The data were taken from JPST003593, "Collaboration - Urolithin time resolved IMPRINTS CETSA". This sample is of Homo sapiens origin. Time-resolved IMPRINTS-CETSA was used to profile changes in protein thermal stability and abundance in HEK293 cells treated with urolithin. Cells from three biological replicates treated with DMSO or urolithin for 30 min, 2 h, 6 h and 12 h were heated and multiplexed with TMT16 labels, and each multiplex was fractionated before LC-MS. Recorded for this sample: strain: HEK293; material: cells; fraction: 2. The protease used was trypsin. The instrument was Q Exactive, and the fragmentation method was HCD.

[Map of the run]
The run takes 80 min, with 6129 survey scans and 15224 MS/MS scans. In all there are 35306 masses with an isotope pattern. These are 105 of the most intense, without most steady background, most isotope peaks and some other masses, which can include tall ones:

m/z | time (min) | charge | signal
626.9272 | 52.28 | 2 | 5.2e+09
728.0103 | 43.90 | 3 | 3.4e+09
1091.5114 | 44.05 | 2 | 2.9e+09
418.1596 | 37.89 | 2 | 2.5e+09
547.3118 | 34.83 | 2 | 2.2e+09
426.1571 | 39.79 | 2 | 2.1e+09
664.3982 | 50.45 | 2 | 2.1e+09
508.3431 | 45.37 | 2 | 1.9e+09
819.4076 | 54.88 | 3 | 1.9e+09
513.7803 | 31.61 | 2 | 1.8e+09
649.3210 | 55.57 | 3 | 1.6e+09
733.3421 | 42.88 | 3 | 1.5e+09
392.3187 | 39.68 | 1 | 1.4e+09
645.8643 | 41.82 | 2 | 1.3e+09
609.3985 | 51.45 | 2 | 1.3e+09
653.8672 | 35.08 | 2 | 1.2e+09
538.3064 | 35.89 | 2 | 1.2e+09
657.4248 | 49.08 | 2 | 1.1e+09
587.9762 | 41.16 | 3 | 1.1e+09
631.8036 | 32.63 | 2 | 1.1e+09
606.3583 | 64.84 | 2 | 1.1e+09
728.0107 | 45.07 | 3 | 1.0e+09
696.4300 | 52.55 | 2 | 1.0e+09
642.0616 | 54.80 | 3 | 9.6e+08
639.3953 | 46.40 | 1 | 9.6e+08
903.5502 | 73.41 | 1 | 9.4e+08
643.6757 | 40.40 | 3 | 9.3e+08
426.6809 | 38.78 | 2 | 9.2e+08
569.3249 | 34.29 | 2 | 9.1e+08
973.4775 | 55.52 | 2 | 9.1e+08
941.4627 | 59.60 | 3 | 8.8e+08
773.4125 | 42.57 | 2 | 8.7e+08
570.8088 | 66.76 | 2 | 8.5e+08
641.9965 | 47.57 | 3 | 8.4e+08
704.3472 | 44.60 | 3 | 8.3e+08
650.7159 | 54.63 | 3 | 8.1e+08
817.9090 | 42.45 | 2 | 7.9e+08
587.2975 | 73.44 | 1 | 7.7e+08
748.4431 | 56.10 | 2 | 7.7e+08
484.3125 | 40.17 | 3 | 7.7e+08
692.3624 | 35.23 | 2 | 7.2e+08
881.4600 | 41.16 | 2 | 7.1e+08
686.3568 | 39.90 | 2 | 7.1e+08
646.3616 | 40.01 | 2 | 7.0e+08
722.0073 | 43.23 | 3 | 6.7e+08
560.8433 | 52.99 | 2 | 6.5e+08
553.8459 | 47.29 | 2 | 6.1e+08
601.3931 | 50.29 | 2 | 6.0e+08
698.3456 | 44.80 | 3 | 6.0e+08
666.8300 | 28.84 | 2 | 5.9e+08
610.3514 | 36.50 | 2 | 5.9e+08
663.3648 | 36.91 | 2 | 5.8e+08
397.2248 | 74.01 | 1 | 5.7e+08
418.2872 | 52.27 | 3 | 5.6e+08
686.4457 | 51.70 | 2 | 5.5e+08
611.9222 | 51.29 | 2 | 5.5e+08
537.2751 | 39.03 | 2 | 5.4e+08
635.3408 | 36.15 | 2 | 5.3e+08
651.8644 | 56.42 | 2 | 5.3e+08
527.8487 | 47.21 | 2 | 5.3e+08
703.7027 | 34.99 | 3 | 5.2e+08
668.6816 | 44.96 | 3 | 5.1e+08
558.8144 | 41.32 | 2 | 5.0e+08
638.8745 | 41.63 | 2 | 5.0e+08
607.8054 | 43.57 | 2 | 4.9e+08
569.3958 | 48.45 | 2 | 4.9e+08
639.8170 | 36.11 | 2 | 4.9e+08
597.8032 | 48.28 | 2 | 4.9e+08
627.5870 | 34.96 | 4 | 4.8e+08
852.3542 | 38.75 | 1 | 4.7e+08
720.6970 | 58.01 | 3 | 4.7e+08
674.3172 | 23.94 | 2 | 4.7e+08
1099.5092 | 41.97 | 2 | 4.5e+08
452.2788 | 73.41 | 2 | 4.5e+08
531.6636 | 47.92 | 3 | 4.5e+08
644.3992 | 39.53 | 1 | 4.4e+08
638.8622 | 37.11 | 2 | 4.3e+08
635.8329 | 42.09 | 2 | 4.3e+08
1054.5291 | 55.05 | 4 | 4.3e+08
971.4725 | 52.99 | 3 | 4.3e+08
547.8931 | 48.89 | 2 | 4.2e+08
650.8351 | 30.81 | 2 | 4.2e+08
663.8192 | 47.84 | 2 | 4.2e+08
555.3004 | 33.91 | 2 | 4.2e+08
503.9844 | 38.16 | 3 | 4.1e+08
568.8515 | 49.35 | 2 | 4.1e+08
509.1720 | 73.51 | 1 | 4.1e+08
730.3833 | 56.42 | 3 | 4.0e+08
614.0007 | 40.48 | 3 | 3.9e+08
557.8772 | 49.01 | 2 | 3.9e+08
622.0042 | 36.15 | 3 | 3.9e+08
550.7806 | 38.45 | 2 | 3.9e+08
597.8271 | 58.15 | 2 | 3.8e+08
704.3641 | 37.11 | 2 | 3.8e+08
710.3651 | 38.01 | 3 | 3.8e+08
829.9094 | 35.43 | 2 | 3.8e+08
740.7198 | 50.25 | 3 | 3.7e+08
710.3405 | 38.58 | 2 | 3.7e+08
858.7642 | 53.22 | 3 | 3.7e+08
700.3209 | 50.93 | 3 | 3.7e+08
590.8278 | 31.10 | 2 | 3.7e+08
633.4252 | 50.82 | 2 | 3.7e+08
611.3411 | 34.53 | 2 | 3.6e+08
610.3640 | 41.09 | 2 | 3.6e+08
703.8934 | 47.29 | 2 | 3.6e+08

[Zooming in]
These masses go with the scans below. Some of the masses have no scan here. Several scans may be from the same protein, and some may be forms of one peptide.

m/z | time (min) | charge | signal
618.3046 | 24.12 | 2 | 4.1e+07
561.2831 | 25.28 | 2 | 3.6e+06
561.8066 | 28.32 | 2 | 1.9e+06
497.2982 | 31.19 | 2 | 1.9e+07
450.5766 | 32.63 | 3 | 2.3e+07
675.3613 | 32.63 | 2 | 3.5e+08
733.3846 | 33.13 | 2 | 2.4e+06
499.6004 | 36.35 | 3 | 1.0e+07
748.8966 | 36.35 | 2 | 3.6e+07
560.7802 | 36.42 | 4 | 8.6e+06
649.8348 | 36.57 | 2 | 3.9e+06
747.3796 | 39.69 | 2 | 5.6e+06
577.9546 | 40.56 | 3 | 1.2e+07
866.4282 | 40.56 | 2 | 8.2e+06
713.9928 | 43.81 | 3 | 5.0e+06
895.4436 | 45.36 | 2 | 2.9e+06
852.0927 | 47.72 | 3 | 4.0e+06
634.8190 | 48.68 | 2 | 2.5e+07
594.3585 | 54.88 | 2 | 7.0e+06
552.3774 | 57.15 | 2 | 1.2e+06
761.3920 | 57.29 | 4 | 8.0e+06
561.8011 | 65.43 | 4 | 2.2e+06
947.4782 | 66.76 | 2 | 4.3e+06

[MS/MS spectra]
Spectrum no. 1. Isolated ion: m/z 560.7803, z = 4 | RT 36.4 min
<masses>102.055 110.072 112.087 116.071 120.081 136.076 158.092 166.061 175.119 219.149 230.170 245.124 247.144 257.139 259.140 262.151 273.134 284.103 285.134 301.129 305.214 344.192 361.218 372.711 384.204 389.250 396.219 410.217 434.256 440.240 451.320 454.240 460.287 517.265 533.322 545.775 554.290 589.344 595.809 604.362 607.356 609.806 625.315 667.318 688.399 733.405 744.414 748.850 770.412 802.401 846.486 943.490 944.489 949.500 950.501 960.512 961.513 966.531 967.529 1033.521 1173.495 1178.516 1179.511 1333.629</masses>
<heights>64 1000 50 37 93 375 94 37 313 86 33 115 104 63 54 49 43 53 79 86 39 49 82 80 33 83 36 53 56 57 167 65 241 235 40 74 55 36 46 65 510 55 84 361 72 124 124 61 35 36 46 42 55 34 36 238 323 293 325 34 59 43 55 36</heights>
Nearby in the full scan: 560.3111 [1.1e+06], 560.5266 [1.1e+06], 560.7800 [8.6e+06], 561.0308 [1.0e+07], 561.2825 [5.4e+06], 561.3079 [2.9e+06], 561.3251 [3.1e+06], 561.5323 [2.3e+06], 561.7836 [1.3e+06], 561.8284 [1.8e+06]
Putative peptide: [TMTpro]-RDNEVDGQDYHFVVSR
Confidence: 99%
Also possible: none
Source protein: Disks large homolog 3 (DLG3, Q92796)
What each peak is:
  175.119 y1
  262.151 y2
  361.218 y3
  460.287 y4
  607.356 y5
  744.414 y6
  372.711 y6++
  454.240 y7++
  410.217 b4++
  1033.521 b6
  517.265 b6++
  545.775 b7++
  609.806 b8++
  1333.629 b9
  667.318 b9++
  748.850 b10++
  158.092 y1-NH3
  245.124 y2-NH3
  344.192 y3-NH3
  589.344 y5-H2O
  802.401 b4-NH3
  219.149 int FV-CO
  247.144 int FV
  257.139 int HF-CO
  273.134 int YH-CO
  285.134 int HF
  301.129 int YH
  384.204 int HFV
  102.055 immonium E
  110.072 immonium H
  112.087 immonium R-NH3
  120.081 immonium F
  136.076 immonium Y
  305.214 whole tag

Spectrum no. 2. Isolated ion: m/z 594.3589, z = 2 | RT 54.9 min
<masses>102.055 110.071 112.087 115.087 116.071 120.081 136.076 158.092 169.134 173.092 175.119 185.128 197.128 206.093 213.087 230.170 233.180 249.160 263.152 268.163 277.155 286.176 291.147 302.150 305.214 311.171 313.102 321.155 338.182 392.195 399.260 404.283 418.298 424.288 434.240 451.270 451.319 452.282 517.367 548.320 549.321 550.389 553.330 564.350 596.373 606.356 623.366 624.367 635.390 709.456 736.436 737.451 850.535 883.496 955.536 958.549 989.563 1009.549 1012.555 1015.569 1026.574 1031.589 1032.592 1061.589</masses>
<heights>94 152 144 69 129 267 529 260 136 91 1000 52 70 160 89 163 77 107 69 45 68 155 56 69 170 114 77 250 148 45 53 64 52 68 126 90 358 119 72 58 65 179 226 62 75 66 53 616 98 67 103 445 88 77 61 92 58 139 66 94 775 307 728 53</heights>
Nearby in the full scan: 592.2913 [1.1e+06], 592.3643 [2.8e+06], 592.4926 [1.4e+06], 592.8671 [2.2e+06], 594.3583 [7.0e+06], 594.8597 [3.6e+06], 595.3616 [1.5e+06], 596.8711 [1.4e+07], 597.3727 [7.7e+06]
Putative peptide: [TMTpro]-FTAILYR
Confidence: 99%
Also possible: none
Source protein: MAP7 domain-containing protein 3 (MAP7D3, Q8IWC1)
What each peak is:
  175.119 y1
  338.182 y2
  451.270 y3
  564.350 y4
  635.390 y5
  736.436 y6
  452.282 b1
  553.330 b2
  624.367 b3
  737.451 b4
  850.535 b5
  158.092 y1-NH3
  321.155 y2-NH3
  434.240 y3-NH3
  606.356 b3-H2O
  424.288 a1
  596.373 a3
  709.456 a4
  173.092 int TA
  185.128 int AI
  249.160 int LY-CO
  268.163 int TAI-H2O
  277.155 int LY
  286.176 int TAI
  399.260 int TAIL
  112.087 immonium R-NH3
  120.081 immonium F
  136.076 immonium Y
  305.214 whole tag

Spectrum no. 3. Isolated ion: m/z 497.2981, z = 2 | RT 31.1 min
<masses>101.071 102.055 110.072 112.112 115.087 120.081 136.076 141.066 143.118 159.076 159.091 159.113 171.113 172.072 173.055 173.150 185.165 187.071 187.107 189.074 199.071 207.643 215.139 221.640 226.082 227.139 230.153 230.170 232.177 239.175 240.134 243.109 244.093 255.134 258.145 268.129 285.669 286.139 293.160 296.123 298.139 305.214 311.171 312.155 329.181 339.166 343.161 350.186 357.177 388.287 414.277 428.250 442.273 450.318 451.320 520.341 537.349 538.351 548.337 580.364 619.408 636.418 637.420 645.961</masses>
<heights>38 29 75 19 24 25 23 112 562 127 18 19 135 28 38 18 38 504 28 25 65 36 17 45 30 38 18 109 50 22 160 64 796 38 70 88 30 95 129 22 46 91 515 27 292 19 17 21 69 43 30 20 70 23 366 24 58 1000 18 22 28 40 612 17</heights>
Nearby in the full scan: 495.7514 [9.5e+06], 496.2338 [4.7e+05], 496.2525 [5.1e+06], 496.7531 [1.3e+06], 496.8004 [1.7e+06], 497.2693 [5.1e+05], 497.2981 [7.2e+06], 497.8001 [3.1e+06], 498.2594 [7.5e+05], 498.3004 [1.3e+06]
Putative peptide: ADGIVSK[TMTpro]
Confidence: 95%
Also possible: none
Source protein: Small ribosomal subunit protein eS21 (RPS21, P63220)
What each peak is:
  451.320 y1
  538.351 y2
  637.420 y3
  187.071 b2
  244.093 b3
  357.177 b4
  520.341 y2-H2O
  619.408 y3-H2O
  226.082 b3-H2O
  339.166 b4-H2O
  159.076 a2
  329.181 a4
  143.118 int GI-CO
  159.113 int VS-CO
  171.113 int GI
  173.055 int DG
  187.107 int VS
  286.139 int DGI
  305.214 whole tag

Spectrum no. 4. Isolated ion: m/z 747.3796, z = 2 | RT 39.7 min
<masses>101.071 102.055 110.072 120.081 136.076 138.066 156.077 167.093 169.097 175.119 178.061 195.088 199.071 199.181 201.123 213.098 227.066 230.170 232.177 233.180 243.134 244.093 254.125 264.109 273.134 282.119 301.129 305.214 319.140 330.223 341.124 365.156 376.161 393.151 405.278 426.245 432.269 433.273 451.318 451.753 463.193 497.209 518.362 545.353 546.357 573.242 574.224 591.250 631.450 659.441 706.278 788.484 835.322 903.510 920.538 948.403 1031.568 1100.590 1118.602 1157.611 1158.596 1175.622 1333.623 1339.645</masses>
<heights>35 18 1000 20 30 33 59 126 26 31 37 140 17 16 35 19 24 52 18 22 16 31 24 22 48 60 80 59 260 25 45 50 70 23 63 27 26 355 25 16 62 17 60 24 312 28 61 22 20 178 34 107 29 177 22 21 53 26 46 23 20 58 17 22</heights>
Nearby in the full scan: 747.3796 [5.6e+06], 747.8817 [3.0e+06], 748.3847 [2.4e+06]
Putative peptide: [TMTpro]-QIIEDQSGHY
Confidence: 99%
Also possible: none
Source protein: Disks large homolog 3 (DLG3, Q92796)
What each peak is:
  319.140 y2
  376.161 y3
  463.193 y4
  591.250 y5
  706.278 y6
  835.322 y7
  948.403 y8
  433.273 b1
  546.357 b2
  659.441 b3
  788.484 b4
  903.510 b5
  1031.568 b6
  1118.602 b7
  1175.622 b8
  301.129 y2-H2O
  573.242 y5-H2O
  574.224 y5-NH3
  1100.590 b7-H2O
  1157.611 b8-H2O
  1158.596 b8-NH3
  405.278 a1
  518.362 a2
  631.450 a3
  167.093 int GH-CO
  195.088 int GH
  243.134 int IE
  244.093 int DQ
  264.109 int SGH-H2O
  282.119 int SGH
  101.071 immonium Q
  102.055 immonium E
  110.072 immonium H
  136.076 immonium Y
  305.214 whole tag

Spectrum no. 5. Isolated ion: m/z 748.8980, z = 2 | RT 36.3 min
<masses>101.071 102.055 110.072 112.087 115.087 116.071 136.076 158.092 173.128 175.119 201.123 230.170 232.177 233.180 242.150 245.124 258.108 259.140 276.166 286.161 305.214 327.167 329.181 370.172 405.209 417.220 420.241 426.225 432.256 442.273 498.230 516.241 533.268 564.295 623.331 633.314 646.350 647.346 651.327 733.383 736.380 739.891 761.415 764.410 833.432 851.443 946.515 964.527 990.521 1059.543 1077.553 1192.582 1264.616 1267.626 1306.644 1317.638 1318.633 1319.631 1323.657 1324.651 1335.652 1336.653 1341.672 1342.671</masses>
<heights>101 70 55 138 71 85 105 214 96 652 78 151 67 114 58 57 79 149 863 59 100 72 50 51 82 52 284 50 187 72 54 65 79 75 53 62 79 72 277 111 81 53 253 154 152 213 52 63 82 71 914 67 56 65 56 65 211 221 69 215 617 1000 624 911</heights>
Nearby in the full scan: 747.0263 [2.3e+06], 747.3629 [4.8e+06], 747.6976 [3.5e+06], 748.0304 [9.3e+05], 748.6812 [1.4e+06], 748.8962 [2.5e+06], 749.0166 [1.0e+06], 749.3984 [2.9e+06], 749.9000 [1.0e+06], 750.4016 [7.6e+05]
Putative peptide: [TMTpro]-DSGSISLQETR
Confidence: 99%
Also possible: none
Source protein: STE20-like serine/threonine-protein kinase (SLK, Q9H2G2)
What each peak is:
  175.119 y1
  276.166 y2
  405.209 y3
  533.268 y4
  646.350 y5
  733.383 y6
  990.521 y9
  1077.553 y10
  420.241 b1
  564.295 b3
  651.327 b4
  764.410 b5
  851.443 b6
  964.527 b7
  158.092 y1-NH3
  259.140 y2-NH3
  516.241 y4-NH3
  1059.543 y10-H2O
  633.314 b4-H2O
  833.432 b6-H2O
  946.515 b7-H2O
  623.331 a4
  739.891 precursor-H2O++
  173.128 int SI-CO
  201.123 int SI
  242.150 int LQ
  258.108 int QE
  329.181 int SLQ
  101.071 immonium Q
  102.055 immonium E
  112.087 immonium R-NH3
  305.214 whole tag

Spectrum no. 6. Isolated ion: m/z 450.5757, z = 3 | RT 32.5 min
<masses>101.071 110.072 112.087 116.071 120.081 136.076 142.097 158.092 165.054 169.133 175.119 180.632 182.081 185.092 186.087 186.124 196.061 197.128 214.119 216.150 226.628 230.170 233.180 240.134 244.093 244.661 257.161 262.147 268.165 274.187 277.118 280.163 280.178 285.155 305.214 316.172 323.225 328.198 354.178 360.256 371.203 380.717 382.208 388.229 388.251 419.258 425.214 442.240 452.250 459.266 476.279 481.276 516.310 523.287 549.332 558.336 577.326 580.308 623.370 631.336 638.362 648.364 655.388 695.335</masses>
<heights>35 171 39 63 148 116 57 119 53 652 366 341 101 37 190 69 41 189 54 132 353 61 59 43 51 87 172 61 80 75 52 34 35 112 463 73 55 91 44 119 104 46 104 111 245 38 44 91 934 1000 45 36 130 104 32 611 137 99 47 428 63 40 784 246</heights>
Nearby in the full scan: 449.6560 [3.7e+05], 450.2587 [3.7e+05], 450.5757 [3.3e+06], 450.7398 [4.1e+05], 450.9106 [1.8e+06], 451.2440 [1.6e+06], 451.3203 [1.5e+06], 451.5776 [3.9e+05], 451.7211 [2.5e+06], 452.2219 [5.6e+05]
Putative peptide: [TMTpro]-M[Oxidation]AGDPVANVR
Confidence: 99%
Also possible: none
Source protein: Serine/threonine-protein phosphatase 2A 65 kDa regulatory subunit A alpha isoform (PPP2R1A, P30153)
What each peak is:
  175.119 y1
  274.187 y2
  388.229 y3
  459.266 y4
  558.336 y5
  655.388 y6
  328.198 y6++
  452.250 b1
  523.287 b2
  580.308 b3
  695.335 b4
  158.092 y1-NH3
  257.161 y2-NH3
  371.203 y3-NH3
  442.240 y4-NH3
  638.362 y6-NH3
  516.310 b3-CH4SO
  631.336 b4-CH4SO
  169.133 int PV-CO
  186.087 int AN
  186.124 int NV-CO
  197.128 int PV
  214.119 int NV
  244.093 int AGD
  268.165 int PVA
  285.155 int VAN
  382.208 int PVAN
  481.276 int PVANV
  112.087 immonium R-NH3
  305.214 whole tag

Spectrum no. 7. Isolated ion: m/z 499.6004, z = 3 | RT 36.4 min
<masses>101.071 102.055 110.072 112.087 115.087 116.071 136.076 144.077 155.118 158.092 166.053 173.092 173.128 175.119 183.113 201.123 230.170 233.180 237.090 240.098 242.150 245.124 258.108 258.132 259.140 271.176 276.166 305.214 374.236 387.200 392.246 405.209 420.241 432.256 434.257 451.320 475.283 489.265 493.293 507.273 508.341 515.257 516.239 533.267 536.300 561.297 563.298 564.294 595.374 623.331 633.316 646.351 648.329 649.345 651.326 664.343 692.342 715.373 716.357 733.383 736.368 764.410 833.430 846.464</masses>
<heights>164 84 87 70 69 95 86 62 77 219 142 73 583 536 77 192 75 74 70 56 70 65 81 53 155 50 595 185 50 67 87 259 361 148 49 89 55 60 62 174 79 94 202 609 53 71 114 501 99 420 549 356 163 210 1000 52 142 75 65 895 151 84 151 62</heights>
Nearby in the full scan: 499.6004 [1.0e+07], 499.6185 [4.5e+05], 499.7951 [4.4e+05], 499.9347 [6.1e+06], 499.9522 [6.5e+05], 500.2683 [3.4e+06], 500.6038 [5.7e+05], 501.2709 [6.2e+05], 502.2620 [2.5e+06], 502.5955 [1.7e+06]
The same neutral mass as scan 5, in a different charge state and at about the same time. Recurring here: that scan's b4, b5, y1, y2, y3, y4, y5 and y6.
Putative peptide: [TMTpro]-DSGSISLQETR
Confidence: 99%
Also possible: none
Source protein: STE20-like serine/threonine-protein kinase (SLK, Q9H2G2)
What each peak is:
  175.119 y1
  276.166 y2
  405.209 y3
  533.267 y4
  646.351 y5
  733.383 y6
  846.464 y7
  420.241 b1
  507.273 b2
  564.294 b3
  651.326 b4
  764.410 b5
  158.092 y1-NH3
  259.140 y2-NH3
  387.200 y3-H2O
  515.257 y4-H2O
  516.239 y4-NH3
  258.132 y4-H2O++
  715.373 y6-H2O
  716.357 y6-NH3
  489.265 b2-H2O
  633.316 b4-H2O
  833.430 b6-H2O
  392.246 a1
  536.300 a3
  623.331 a4
  173.128 int SI-CO
  183.113 int SI-H2O
  201.123 int SI
  240.098 int QE-H2O
  242.150 int LQ
  258.108 int QE
  101.071 immonium Q
  102.055 immonium E
  112.087 immonium R-NH3
  305.214 whole tag

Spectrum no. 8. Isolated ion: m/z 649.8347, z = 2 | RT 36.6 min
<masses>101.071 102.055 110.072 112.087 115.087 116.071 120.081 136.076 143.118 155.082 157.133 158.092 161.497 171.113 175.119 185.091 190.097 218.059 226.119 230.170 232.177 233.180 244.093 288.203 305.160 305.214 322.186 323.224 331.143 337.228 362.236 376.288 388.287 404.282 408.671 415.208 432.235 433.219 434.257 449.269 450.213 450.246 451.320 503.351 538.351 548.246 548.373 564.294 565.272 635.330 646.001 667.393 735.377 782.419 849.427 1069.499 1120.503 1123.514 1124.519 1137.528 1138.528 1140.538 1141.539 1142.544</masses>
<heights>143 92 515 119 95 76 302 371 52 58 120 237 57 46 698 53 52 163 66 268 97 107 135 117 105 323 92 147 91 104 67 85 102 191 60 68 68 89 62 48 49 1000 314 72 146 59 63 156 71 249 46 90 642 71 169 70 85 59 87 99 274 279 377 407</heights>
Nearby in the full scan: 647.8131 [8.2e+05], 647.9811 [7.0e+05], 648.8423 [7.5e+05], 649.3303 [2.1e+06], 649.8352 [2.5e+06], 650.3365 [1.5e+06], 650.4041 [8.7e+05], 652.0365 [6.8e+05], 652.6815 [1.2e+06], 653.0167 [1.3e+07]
Putative peptide: no peptide assigned

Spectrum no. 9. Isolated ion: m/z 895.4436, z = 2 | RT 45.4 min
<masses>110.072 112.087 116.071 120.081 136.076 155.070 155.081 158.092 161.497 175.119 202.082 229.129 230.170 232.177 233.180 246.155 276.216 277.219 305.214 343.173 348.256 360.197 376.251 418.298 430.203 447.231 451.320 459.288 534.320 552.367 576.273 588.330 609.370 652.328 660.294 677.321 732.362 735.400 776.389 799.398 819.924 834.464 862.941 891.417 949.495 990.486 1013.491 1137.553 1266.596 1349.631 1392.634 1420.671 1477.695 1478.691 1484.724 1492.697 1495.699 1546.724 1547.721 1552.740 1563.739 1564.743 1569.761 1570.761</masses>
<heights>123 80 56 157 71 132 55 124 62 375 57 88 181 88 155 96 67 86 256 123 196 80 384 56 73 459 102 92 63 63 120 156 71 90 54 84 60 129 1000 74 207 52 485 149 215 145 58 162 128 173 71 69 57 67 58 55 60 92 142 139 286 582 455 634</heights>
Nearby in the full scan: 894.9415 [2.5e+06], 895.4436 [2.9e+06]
Putative peptide: [TMTpro]-AM[Oxidation]EFVDVTESNAR via the M+1 peak
Confidence: 99%
Also possible: none
Source protein: Glutamine amidotransferase-like class 1 domain-containing protein 1 (GATD1, Q8NB37)
What each peak is:
  175.119 y1
  246.155 y2
  360.197 y3
  447.231 y4
  576.273 y5
  677.321 y6
  776.389 y7
  891.417 y8
  990.486 y9
  1137.553 y10
  1266.596 y11
  376.251 b1
  652.328 b3
  799.398 b4
  1013.491 b6
  158.092 y1-NH3
  229.129 y2-NH3
  343.173 y3-NH3
  430.203 y4-NH3
  660.294 y6-NH3
  1349.631 y12-CH4SO
  459.288 b2-CH4SO
  588.330 b3-CH4SO
  735.400 b4-CH4SO
  834.464 b5-CH4SO
  949.495 b6-CH4SO
  348.256 a1
  862.941 precursor-CH4SO++
  202.082 int SN
  112.087 immonium R-NH3
  120.081 immonium F
  305.214 whole tag

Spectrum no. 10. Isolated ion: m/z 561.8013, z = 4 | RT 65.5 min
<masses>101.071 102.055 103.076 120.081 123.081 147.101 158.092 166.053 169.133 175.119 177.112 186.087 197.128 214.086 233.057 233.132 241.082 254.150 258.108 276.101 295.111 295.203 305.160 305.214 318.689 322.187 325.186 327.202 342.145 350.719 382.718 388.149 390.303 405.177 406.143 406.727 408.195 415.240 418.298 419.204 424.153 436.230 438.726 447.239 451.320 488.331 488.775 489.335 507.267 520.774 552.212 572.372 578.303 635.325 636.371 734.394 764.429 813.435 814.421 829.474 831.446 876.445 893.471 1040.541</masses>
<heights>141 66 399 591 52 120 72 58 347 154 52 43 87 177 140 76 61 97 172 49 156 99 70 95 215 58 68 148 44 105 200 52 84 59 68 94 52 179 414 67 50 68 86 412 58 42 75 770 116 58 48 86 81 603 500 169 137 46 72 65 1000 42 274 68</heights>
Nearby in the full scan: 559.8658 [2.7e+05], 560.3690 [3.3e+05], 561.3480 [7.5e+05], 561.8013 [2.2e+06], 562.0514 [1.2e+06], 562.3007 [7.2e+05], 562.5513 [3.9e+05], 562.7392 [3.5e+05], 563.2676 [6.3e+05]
Putative peptide: [TMTpro]-LAM[Oxidation]QEFM[Oxidation]ILPVGAANFR
Confidence: 99%
Also possible: none
Source protein: Alpha-enolase (ENO1, P06733)
What each peak is:
  175.119 y1
  322.187 y2
  436.230 y3
  507.267 y4
  578.303 y5
  635.325 y6
  734.394 y7
  831.446 y8
  418.298 b1
  489.335 b2
  636.371 b3
  764.429 b4
  893.471 b5
  1040.541 b6
  158.092 y1-NH3
  305.160 y2-NH3
  419.204 y3-NH3
  814.421 y8-NH3
  572.372 b3-CH4SO
  829.474 b5-CH4SO
  876.445 b5-NH3
  390.303 a1
  169.133 int PV-CO
  186.087 int AN
  197.128 int PV
  254.150 int PVG
  258.108 int QE
  276.101 int M[Oxidation]Q
  295.111 int FM[Oxidation]
  325.186 int PVGA
  405.177 int QEF
  406.143 int EFM[Oxidation]-H2O
  408.195 int FM[Oxidation]I
  424.153 int EFM[Oxidation]
  552.212 int M[Oxidation]QEF
  101.071 immonium Q
  102.055 immonium E
  120.081 immonium F
  305.214 whole tag

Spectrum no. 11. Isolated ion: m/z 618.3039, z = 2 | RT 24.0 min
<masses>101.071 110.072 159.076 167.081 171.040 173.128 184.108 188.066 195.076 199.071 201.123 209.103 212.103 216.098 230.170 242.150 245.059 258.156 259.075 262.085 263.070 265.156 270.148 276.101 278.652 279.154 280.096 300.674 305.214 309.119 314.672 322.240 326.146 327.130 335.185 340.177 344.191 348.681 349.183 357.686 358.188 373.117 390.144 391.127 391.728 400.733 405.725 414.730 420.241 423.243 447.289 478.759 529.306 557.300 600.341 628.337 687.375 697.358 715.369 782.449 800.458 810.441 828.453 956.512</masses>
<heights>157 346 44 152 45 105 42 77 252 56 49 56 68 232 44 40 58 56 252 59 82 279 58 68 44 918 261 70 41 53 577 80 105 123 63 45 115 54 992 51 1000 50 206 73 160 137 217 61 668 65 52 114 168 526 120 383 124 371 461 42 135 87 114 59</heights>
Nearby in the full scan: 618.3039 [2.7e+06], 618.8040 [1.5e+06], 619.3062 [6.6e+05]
Putative peptide: [TMTpro]-DHASIQM[Oxidation]N
Confidence: 99%
Also possible: none
Source protein: Small ribosomal subunit protein eS21 (RPS21, P63220)
What each peak is:
  280.096 y2
  420.241 b1
  557.300 b2
  628.337 b3
  715.369 b4
  358.188 b4++
  828.453 b5
  414.730 b5++
  956.512 b6
  478.759 b6++
  216.098 y2-CH4SO
  262.085 y2-H2O
  263.070 y2-NH3
  390.144 y3-H2O
  391.127 y3-NH3
  697.358 b4-H2O
  349.183 b4-H2O++
  810.441 b5-H2O
  405.725 b5-H2O++
  529.306 a2
  600.341 a3
  687.375 a4
  800.458 a5
  159.076 int AS
  173.128 int SI-CO
  201.123 int SI
  209.103 int HA
  242.150 int IQ
  276.101 int QM[Oxidation]
  101.071 immonium Q
  110.072 immonium H
  305.214 whole tag

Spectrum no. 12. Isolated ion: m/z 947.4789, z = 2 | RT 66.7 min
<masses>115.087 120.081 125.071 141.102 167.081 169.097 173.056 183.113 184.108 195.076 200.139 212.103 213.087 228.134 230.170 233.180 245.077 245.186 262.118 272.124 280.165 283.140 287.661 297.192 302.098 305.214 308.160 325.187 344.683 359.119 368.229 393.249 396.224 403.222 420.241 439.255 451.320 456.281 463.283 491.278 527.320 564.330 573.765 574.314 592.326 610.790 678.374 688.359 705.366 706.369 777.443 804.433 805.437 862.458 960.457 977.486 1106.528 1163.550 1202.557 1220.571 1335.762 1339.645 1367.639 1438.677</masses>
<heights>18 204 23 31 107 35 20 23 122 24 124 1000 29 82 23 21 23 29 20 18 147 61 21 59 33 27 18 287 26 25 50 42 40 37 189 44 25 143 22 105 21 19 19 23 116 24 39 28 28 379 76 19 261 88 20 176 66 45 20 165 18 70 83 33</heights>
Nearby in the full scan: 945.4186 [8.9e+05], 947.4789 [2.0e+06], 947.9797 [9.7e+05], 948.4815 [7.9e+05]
Putative peptide: [TMTpro]-DATNVGDEGGFAPNIL
Confidence: 99%
Also possible: none
Source protein: Alpha-enolase (ENO1, P06733) (or a close relative)
What each peak is:
  245.186 y2
  456.281 y4
  527.320 y5
  420.241 b1
  491.278 b2
  592.326 b3
  706.369 b4
  805.437 b5
  862.458 b6
  977.486 b7
  1106.528 b8
  1163.550 b9
  1220.571 b10
  1367.639 b11
  1438.677 b12
  439.255 y4-NH3
  574.314 b3-H2O
  688.359 b4-H2O
  960.457 b7-NH3
  1202.557 b10-H2O
  463.283 a2
  564.330 a3
  678.374 a4
  777.443 a5
  1339.645 a11
  141.102 int AP-CO
  169.097 int AP
  173.056 int GD
  184.108 int PN-CO
  200.139 int NI-CO
  212.103 int PN
  228.134 int NI
  245.077 int DE
  262.118 int GGF
  272.124 int VGD
  283.140 int APN
  302.098 int GDE
  325.187 int PNI
  359.119 int GDEG
  396.224 int APNI
  120.081 immonium F
  305.214 whole tag

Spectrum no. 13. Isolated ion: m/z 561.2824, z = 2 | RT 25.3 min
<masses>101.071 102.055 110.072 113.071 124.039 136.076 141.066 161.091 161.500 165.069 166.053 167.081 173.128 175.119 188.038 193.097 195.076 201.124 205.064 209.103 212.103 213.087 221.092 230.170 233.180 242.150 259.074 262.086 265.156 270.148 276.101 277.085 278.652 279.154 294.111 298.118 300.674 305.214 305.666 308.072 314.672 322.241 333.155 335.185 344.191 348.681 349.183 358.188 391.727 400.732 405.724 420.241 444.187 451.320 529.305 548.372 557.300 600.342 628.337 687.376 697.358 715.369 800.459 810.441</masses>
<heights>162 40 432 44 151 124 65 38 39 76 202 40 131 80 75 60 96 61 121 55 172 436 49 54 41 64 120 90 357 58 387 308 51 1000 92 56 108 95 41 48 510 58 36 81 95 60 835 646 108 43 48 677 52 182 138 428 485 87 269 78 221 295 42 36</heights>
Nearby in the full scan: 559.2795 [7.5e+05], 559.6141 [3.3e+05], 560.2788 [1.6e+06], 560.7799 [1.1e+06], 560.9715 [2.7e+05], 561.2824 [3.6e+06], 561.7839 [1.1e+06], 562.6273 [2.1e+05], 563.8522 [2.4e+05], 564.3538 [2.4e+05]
Against scan 11, this peptide measures about 114.04 Da lighter. Recurring here: scan 11's b1, b2, b3, b4 and b4++. Shifted by that mass: that scan's y2 to 166.053 (y1 here).
Putative peptide: [TMTpro]-DHASIQM[Oxidation]
Confidence: 99%
Also possible: none
Source protein: Small ribosomal subunit protein eS21 (RPS21, P63220)
What each peak is:
  166.053 y1
  294.111 y2
  420.241 b1
  557.300 b2
  628.337 b3
  715.369 b4
  358.188 b4++
  102.055 y1-CH4SO
  276.101 y2-H2O
  277.085 y2-NH3
  697.358 b4-H2O
  349.183 b4-H2O++
  810.441 b5-H2O
  405.724 b5-H2O++
  529.305 a2
  600.342 a3
  687.376 a4
  173.128 int SI-CO
  201.124 int SI
  209.103 int HA
  242.150 int IQ
  101.071 immonium Q
  110.072 immonium H
  305.214 whole tag

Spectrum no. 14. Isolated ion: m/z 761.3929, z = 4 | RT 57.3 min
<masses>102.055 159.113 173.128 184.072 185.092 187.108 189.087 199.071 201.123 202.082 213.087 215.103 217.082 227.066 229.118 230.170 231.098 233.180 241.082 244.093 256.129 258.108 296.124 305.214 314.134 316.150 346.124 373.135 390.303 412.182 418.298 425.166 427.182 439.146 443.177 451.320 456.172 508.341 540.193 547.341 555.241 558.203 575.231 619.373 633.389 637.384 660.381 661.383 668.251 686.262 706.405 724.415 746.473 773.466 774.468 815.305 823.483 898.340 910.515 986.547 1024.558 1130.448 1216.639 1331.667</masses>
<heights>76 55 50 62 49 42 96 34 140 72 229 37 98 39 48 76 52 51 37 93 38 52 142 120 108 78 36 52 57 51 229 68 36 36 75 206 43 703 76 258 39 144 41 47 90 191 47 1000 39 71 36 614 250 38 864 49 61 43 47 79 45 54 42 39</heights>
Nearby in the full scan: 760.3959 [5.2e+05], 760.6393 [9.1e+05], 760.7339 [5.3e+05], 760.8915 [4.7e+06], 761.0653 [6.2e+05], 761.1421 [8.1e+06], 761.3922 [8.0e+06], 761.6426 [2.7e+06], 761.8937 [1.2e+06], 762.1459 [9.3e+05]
Putative peptide: [TMTpro]-LENLPDTEDQETVDINSVSEGK[TMTpro] via the M+2 peak
Confidence: 99%
Also possible: none
Source protein: STE20-like serine/threonine-protein kinase (SLK, Q9H2G2)
What each peak is:
  451.320 y1
  508.341 y2
  637.384 y3
  724.415 y4
  823.483 y5
  910.515 y6
  1024.558 y7
  418.298 b1
  547.341 b2
  661.383 b3
  774.468 b4
  986.547 b6
  1216.639 b8
  1331.667 b9
  619.373 y3-H2O
  706.405 y4-H2O
  390.303 a1
  633.389 a3
  746.473 a4
  159.113 int SV-CO
  173.128 int TV-CO
  184.072 int NS-H2O
  185.092 int PD-CO
  187.108 int SV
  189.087 int DT-CO
  199.071 int DT-H2O
  201.123 int TV
  202.082 int NS
  213.087 int PD
  215.103 int VD
  217.082 int DT
  229.118 int DI
  231.098 int TE
  244.093 int EN
  258.108 int QE
  296.124 int PDT-H2O
  314.134 int PDT
  316.150 int TVD
  346.124 int DTE
  373.135 int EDQ
  443.177 int PDTE
  558.203 int PDTED
  686.262 int PDTEDQ
  102.055 immonium E
  305.214 whole tag

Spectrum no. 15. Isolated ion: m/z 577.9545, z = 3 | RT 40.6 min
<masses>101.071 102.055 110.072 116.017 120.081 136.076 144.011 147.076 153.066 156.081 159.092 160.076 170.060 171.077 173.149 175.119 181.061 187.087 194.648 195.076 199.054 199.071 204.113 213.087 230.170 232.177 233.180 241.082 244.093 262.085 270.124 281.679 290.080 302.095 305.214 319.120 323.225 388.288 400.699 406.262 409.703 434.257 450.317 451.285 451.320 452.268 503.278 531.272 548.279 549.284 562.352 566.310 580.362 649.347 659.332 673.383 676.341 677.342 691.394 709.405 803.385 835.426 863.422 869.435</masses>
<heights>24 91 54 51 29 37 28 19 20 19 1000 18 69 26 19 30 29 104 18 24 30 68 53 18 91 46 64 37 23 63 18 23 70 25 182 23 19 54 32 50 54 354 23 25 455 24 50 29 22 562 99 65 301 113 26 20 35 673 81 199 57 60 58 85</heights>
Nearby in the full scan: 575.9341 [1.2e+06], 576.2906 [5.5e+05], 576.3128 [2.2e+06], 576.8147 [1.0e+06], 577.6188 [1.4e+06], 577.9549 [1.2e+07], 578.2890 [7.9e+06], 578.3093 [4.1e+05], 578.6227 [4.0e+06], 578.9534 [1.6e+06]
Putative peptide: [TMTpro]-EN[Deamidated]QWC[Carbamidomethyl]EEK[TMTpro]
Confidence: 99%
Also possible: none
Source protein: S-phase kinase-associated protein 1 (SKP1, P63208)
What each peak is:
  451.320 y1
  580.362 y2
  709.405 y3
  869.435 y4
  434.257 b1
  549.284 b2
  677.342 b3
  863.422 b4
  562.352 y2-H2O
  281.679 y2-H2O++
  691.394 y3-H2O
  531.272 b2-H2O
  659.332 b3-H2O
  406.262 a1
  649.347 a3
  835.426 a4
  244.093 int N[Deamidated]Q
  262.085 int C[Carbamidomethyl]E-CO
  290.080 int C[Carbamidomethyl]E
  101.071 immonium Q
  102.055 immonium E
  159.092 immonium W
  305.214 whole tag

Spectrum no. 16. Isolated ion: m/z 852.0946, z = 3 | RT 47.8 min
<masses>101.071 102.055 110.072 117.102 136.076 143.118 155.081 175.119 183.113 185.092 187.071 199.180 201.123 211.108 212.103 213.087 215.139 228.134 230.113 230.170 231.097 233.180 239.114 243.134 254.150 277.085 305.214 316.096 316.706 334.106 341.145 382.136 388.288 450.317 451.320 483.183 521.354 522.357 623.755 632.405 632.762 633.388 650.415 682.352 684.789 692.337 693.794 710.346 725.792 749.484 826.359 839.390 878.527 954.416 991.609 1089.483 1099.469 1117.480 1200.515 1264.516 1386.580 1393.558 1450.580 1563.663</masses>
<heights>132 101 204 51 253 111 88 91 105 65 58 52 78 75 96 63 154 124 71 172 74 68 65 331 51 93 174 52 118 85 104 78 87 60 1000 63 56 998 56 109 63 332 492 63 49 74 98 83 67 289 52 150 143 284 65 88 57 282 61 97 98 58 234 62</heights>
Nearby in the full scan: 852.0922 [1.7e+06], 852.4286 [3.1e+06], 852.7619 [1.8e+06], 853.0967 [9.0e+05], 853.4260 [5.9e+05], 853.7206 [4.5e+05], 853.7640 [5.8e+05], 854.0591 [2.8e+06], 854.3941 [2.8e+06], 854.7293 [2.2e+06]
Putative peptide: not identified

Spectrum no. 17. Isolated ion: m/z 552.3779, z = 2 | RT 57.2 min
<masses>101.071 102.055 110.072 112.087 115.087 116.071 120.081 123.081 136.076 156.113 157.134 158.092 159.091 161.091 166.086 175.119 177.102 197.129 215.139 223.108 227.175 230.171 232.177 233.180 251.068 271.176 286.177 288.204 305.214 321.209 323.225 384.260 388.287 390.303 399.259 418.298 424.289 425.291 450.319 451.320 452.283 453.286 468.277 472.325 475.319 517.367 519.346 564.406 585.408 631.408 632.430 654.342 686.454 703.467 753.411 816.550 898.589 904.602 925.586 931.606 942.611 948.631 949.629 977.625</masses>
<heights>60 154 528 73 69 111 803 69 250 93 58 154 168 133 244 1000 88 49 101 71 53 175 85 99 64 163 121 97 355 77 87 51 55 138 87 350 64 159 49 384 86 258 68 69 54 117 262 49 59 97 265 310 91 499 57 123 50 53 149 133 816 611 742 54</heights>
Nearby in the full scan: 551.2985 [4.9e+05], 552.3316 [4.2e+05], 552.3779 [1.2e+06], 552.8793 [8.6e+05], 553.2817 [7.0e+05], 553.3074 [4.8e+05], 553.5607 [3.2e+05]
Putative peptide: [TMTpro]-LTIAILR
Confidence: 50%
Also possible: [TMTpro]-LTLALLR (50%)
Source protein: Leukocyte receptor cluster member 9 (LENG9, Q96B70) (or a close relative)
What each peak is (top candidate):
  175.119 y1
  288.204 y2
  472.325 y4
  585.408 y5
  686.454 y6
  418.298 b1
  519.346 b2
  632.430 b3
  703.467 b4
  816.550 b5
  158.092 y1-NH3
  271.176 y2-NH3
  384.260 y3-NH3
  390.303 a1
  286.177 int TIA
  399.259 int TIAI
  112.087 immonium R-NH3
  305.214 whole tag

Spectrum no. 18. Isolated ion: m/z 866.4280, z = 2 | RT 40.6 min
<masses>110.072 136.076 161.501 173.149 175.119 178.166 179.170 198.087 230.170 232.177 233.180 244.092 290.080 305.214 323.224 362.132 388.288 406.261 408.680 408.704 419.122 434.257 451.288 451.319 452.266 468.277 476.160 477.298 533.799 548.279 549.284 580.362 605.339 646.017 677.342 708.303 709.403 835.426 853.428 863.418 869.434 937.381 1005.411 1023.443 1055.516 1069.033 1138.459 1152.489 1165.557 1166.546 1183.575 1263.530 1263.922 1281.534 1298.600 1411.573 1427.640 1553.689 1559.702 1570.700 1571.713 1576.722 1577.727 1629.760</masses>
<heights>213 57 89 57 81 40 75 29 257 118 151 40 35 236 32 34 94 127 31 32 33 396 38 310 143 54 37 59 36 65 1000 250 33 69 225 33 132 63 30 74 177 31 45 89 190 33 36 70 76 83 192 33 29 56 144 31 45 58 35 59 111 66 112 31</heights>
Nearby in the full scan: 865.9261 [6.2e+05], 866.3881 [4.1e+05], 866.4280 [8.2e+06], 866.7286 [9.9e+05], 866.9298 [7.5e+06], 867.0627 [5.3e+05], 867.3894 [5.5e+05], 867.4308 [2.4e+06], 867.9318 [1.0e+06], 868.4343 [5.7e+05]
The same neutral mass as scan 15, at another charge and at about the same time. Shared peaks include that scan's b1, b2, b3, b4, y1, y2, y3 and y4.
Putative peptide: [TMTpro]-EN[Deamidated]QWC[Carbamidomethyl]EEK[TMTpro]
Confidence: 99%
Also possible: none
Source protein: S-phase kinase-associated protein 1 (SKP1, P63208)
What each peak is:
  451.319 y1
  580.362 y2
  709.403 y3
  869.434 y4
  1055.516 y5
  1183.575 y6
  1298.600 y7
  434.257 b1
  549.284 b2
  677.342 b3
  863.418 b4
  1023.443 b5
  1152.489 b6
  1281.534 b7
  1165.557 y6-H2O
  1166.546 y6-NH3
  1263.530 b7-H2O
  406.261 a1
  835.426 a4
  244.092 int N[Deamidated]Q
  290.080 int C[Carbamidomethyl]E
  419.122 int C[Carbamidomethyl]EE
  476.160 int WC[Carbamidomethyl]E
  305.214 whole tag

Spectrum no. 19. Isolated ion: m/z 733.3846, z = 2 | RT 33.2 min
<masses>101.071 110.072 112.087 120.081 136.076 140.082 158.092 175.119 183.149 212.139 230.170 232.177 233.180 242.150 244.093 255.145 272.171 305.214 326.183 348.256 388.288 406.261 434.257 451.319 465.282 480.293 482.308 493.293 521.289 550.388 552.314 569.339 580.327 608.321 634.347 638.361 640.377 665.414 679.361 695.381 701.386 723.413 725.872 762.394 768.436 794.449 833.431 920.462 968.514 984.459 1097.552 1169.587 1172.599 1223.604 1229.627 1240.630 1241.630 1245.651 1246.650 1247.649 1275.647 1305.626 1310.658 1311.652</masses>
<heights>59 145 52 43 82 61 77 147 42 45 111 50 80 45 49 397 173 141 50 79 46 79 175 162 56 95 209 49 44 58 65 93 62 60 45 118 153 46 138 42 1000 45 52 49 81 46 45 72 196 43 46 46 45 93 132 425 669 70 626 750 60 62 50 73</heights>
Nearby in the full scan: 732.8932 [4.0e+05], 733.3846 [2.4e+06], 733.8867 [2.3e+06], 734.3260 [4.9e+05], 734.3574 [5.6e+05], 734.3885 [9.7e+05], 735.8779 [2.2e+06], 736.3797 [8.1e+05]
Putative peptide: [TMTpro]-ESSAM[Oxidation]ASPLPR
Confidence: 99%
Also possible: none
Source protein: 182 kDa tankyrase-1-binding protein (TNKS1BP1, Q9C0C2)
What each peak is:
  175.119 y1
  272.171 y2
  482.308 y4
  569.339 y5
  640.377 y6
  434.257 b1
  521.289 b2
  608.321 b3
  679.361 b4
  984.459 b7
  158.092 y1-NH3
  255.145 y2-NH3
  465.282 y4-NH3
  552.314 y5-NH3
  723.413 y7-CH4SO
  794.449 y8-CH4SO
  968.514 y10-CH4SO
  762.394 b5-CH4SO
  833.431 b6-CH4SO
  920.462 b7-CH4SO
  406.261 a1
  493.293 a2
  580.327 a3
  701.386 precursor-CH4SO++
  112.087 immonium R-NH3
  305.214 whole tag

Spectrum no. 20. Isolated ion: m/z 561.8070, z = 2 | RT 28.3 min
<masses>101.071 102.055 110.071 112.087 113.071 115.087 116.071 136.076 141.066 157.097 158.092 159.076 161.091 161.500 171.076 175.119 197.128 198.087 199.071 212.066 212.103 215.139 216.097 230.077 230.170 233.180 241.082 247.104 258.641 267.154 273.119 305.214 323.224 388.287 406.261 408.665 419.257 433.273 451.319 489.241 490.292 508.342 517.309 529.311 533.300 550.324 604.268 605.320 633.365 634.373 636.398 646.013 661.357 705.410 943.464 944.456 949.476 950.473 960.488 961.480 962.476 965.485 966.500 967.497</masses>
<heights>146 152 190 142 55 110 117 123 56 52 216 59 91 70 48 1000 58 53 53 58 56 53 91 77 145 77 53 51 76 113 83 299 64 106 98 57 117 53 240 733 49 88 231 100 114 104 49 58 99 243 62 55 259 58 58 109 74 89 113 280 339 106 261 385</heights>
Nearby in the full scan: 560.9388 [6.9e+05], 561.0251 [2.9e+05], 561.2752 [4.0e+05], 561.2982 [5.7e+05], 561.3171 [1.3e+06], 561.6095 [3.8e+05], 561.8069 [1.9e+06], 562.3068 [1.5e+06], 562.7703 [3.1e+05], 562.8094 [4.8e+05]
Putative peptide: [TMTpro]-TLDAQDR
Confidence: 90%
Also possible: none
Source protein: 182 kDa tankyrase-1-binding protein (TNKS1BP1, Q9C0C2)
What each peak is:
  175.119 y1
  489.241 y4
  604.268 y5
  406.261 b1
  634.373 b3
  705.410 b4
  158.092 y1-NH3
  273.119 y2-NH3
  101.071 immonium Q
  112.087 immonium R-NH3
  305.214 whole tag

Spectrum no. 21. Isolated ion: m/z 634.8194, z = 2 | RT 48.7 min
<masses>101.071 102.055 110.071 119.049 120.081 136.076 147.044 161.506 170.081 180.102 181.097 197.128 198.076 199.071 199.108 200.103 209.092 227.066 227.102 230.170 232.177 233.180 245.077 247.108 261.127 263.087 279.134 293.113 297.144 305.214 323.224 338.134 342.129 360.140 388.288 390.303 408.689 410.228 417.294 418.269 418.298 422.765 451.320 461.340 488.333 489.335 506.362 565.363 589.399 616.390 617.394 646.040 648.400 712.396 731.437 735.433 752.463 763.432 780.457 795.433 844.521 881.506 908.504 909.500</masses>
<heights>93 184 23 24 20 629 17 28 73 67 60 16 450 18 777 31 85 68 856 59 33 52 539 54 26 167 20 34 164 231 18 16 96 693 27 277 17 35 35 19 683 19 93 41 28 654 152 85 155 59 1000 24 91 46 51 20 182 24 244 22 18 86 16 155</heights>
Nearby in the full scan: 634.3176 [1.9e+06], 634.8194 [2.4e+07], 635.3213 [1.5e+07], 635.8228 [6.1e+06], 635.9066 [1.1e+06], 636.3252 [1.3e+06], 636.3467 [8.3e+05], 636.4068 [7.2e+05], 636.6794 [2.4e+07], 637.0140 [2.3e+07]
Putative peptide: [TMTpro]-LAQYEPED
Confidence: 95%
Also possible: none
Source protein: Leucine zipper transcription factor-like protein 1 (LZTFL1, Q9NQ48)
What each peak is:
  263.087 y2
  360.140 y3
  418.298 b1
  489.335 b2
  617.394 b3
  780.457 b4
  909.500 b5
  245.077 y2-H2O
  342.129 y3-H2O
  763.432 b4-NH3
  390.303 a1
  461.340 a2
  589.399 a3
  752.463 a4
  881.506 a5
  199.108 int EP-CO
  200.103 int AQ
  209.092 int EP-H2O
  227.102 int EP
  293.113 int YE
  101.071 immonium Q
  102.055 immonium E
  136.076 immonium Y
  305.214 whole tag

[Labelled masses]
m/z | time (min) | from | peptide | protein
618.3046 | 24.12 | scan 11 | [TMTpro]-DHASIQM[Oxidation]N | RPS21
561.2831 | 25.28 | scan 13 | [TMTpro]-DHASIQM[Oxidation] | RPS21
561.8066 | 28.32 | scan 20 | [TMTpro]-TLDAQDR | TNKS1BP1
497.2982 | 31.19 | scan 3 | ADGIVSK[TMTpro] | RPS21
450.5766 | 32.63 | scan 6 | [TMTpro]-M[Oxidation]AGDPVANVR | PPP2R1A
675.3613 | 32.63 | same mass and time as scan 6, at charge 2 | [TMTpro]-M[Oxidation]AGDPVANVR | PPP2R1A
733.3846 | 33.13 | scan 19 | [TMTpro]-ESSAM[Oxidation]ASPLPR | TNKS1BP1
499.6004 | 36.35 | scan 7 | [TMTpro]-DSGSISLQETR | SLK
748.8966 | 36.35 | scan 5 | [TMTpro]-DSGSISLQETR | SLK
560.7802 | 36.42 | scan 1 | [TMTpro]-RDNEVDGQDYHFVVSR | DLG3
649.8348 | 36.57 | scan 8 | no label | -
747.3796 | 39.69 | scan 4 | [TMTpro]-QIIEDQSGHY | DLG3
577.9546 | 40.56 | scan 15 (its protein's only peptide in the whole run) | [TMTpro]-EN[Deamidated]QWC[Carbamidomethyl]EEK[TMTpro] | SKP1 (rests on one peptide)
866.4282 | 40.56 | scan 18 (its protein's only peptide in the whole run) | [TMTpro]-EN[Deamidated]QWC[Carbamidomethyl]EEK[TMTpro] | SKP1 (rests on one peptide)
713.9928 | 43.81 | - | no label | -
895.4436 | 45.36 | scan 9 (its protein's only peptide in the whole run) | [TMTpro]-AM[Oxidation]EFVDVTESNAR via the M+1 peak | GATD1 (rests on one peptide)
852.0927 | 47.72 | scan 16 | no label | -
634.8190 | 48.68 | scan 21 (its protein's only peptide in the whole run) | [TMTpro]-LAQYEPED | LZTFL1 (rests on one peptide)
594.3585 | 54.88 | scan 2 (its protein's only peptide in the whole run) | [TMTpro]-FTAILYR | MAP7D3 (rests on one peptide)
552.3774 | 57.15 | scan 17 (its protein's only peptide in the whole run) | [TMTpro]-LTIAILR (I or L uncertain) | LENG9 (or a close relative) (rests on one peptide)
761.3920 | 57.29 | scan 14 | [TMTpro]-LENLPDTEDQETVDINSVSEGK[TMTpro] via the M+2 peak | SLK
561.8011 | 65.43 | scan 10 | [TMTpro]-LAM[Oxidation]QEFM[Oxidation]ILPVGAANFR | ENO1
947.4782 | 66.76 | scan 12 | [TMTpro]-DATNVGDEGGFAPNIL | ENO1 (or a close relative)

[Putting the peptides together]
- Scans 1 and 4: 2 peptides of Disks large homolog 3 (DLG3, Q92796). These scans cover residues 664-679 and 799-808 of its 817 residues.
- Scans 3, 11 and 13: 3 peptides of Small ribosomal subunit protein eS21 (RPS21, P63220). These scans cover residues 28-35 and 75-81 of its 83 residues.
- Scans 5, 7 and 14: 2 peptides of STE20-like serine/threonine-protein kinase (SLK, Q9H2G2). These scans cover residues 430-451 and 776-786 of its 1235 residues.
- Scans 10 and 12: 2 peptides of Alpha-enolase (ENO1, P06733). These scans cover residues 163-179 and 203-218 of its 434 residues. 1 of the peptides could also come from a close relative.
- Scans 19 and 20: 2 peptides of 182 kDa tankyrase-1-binding protein (TNKS1BP1, Q9C0C2). These scans cover residues 8-18 and 969-975 of its 1729 residues.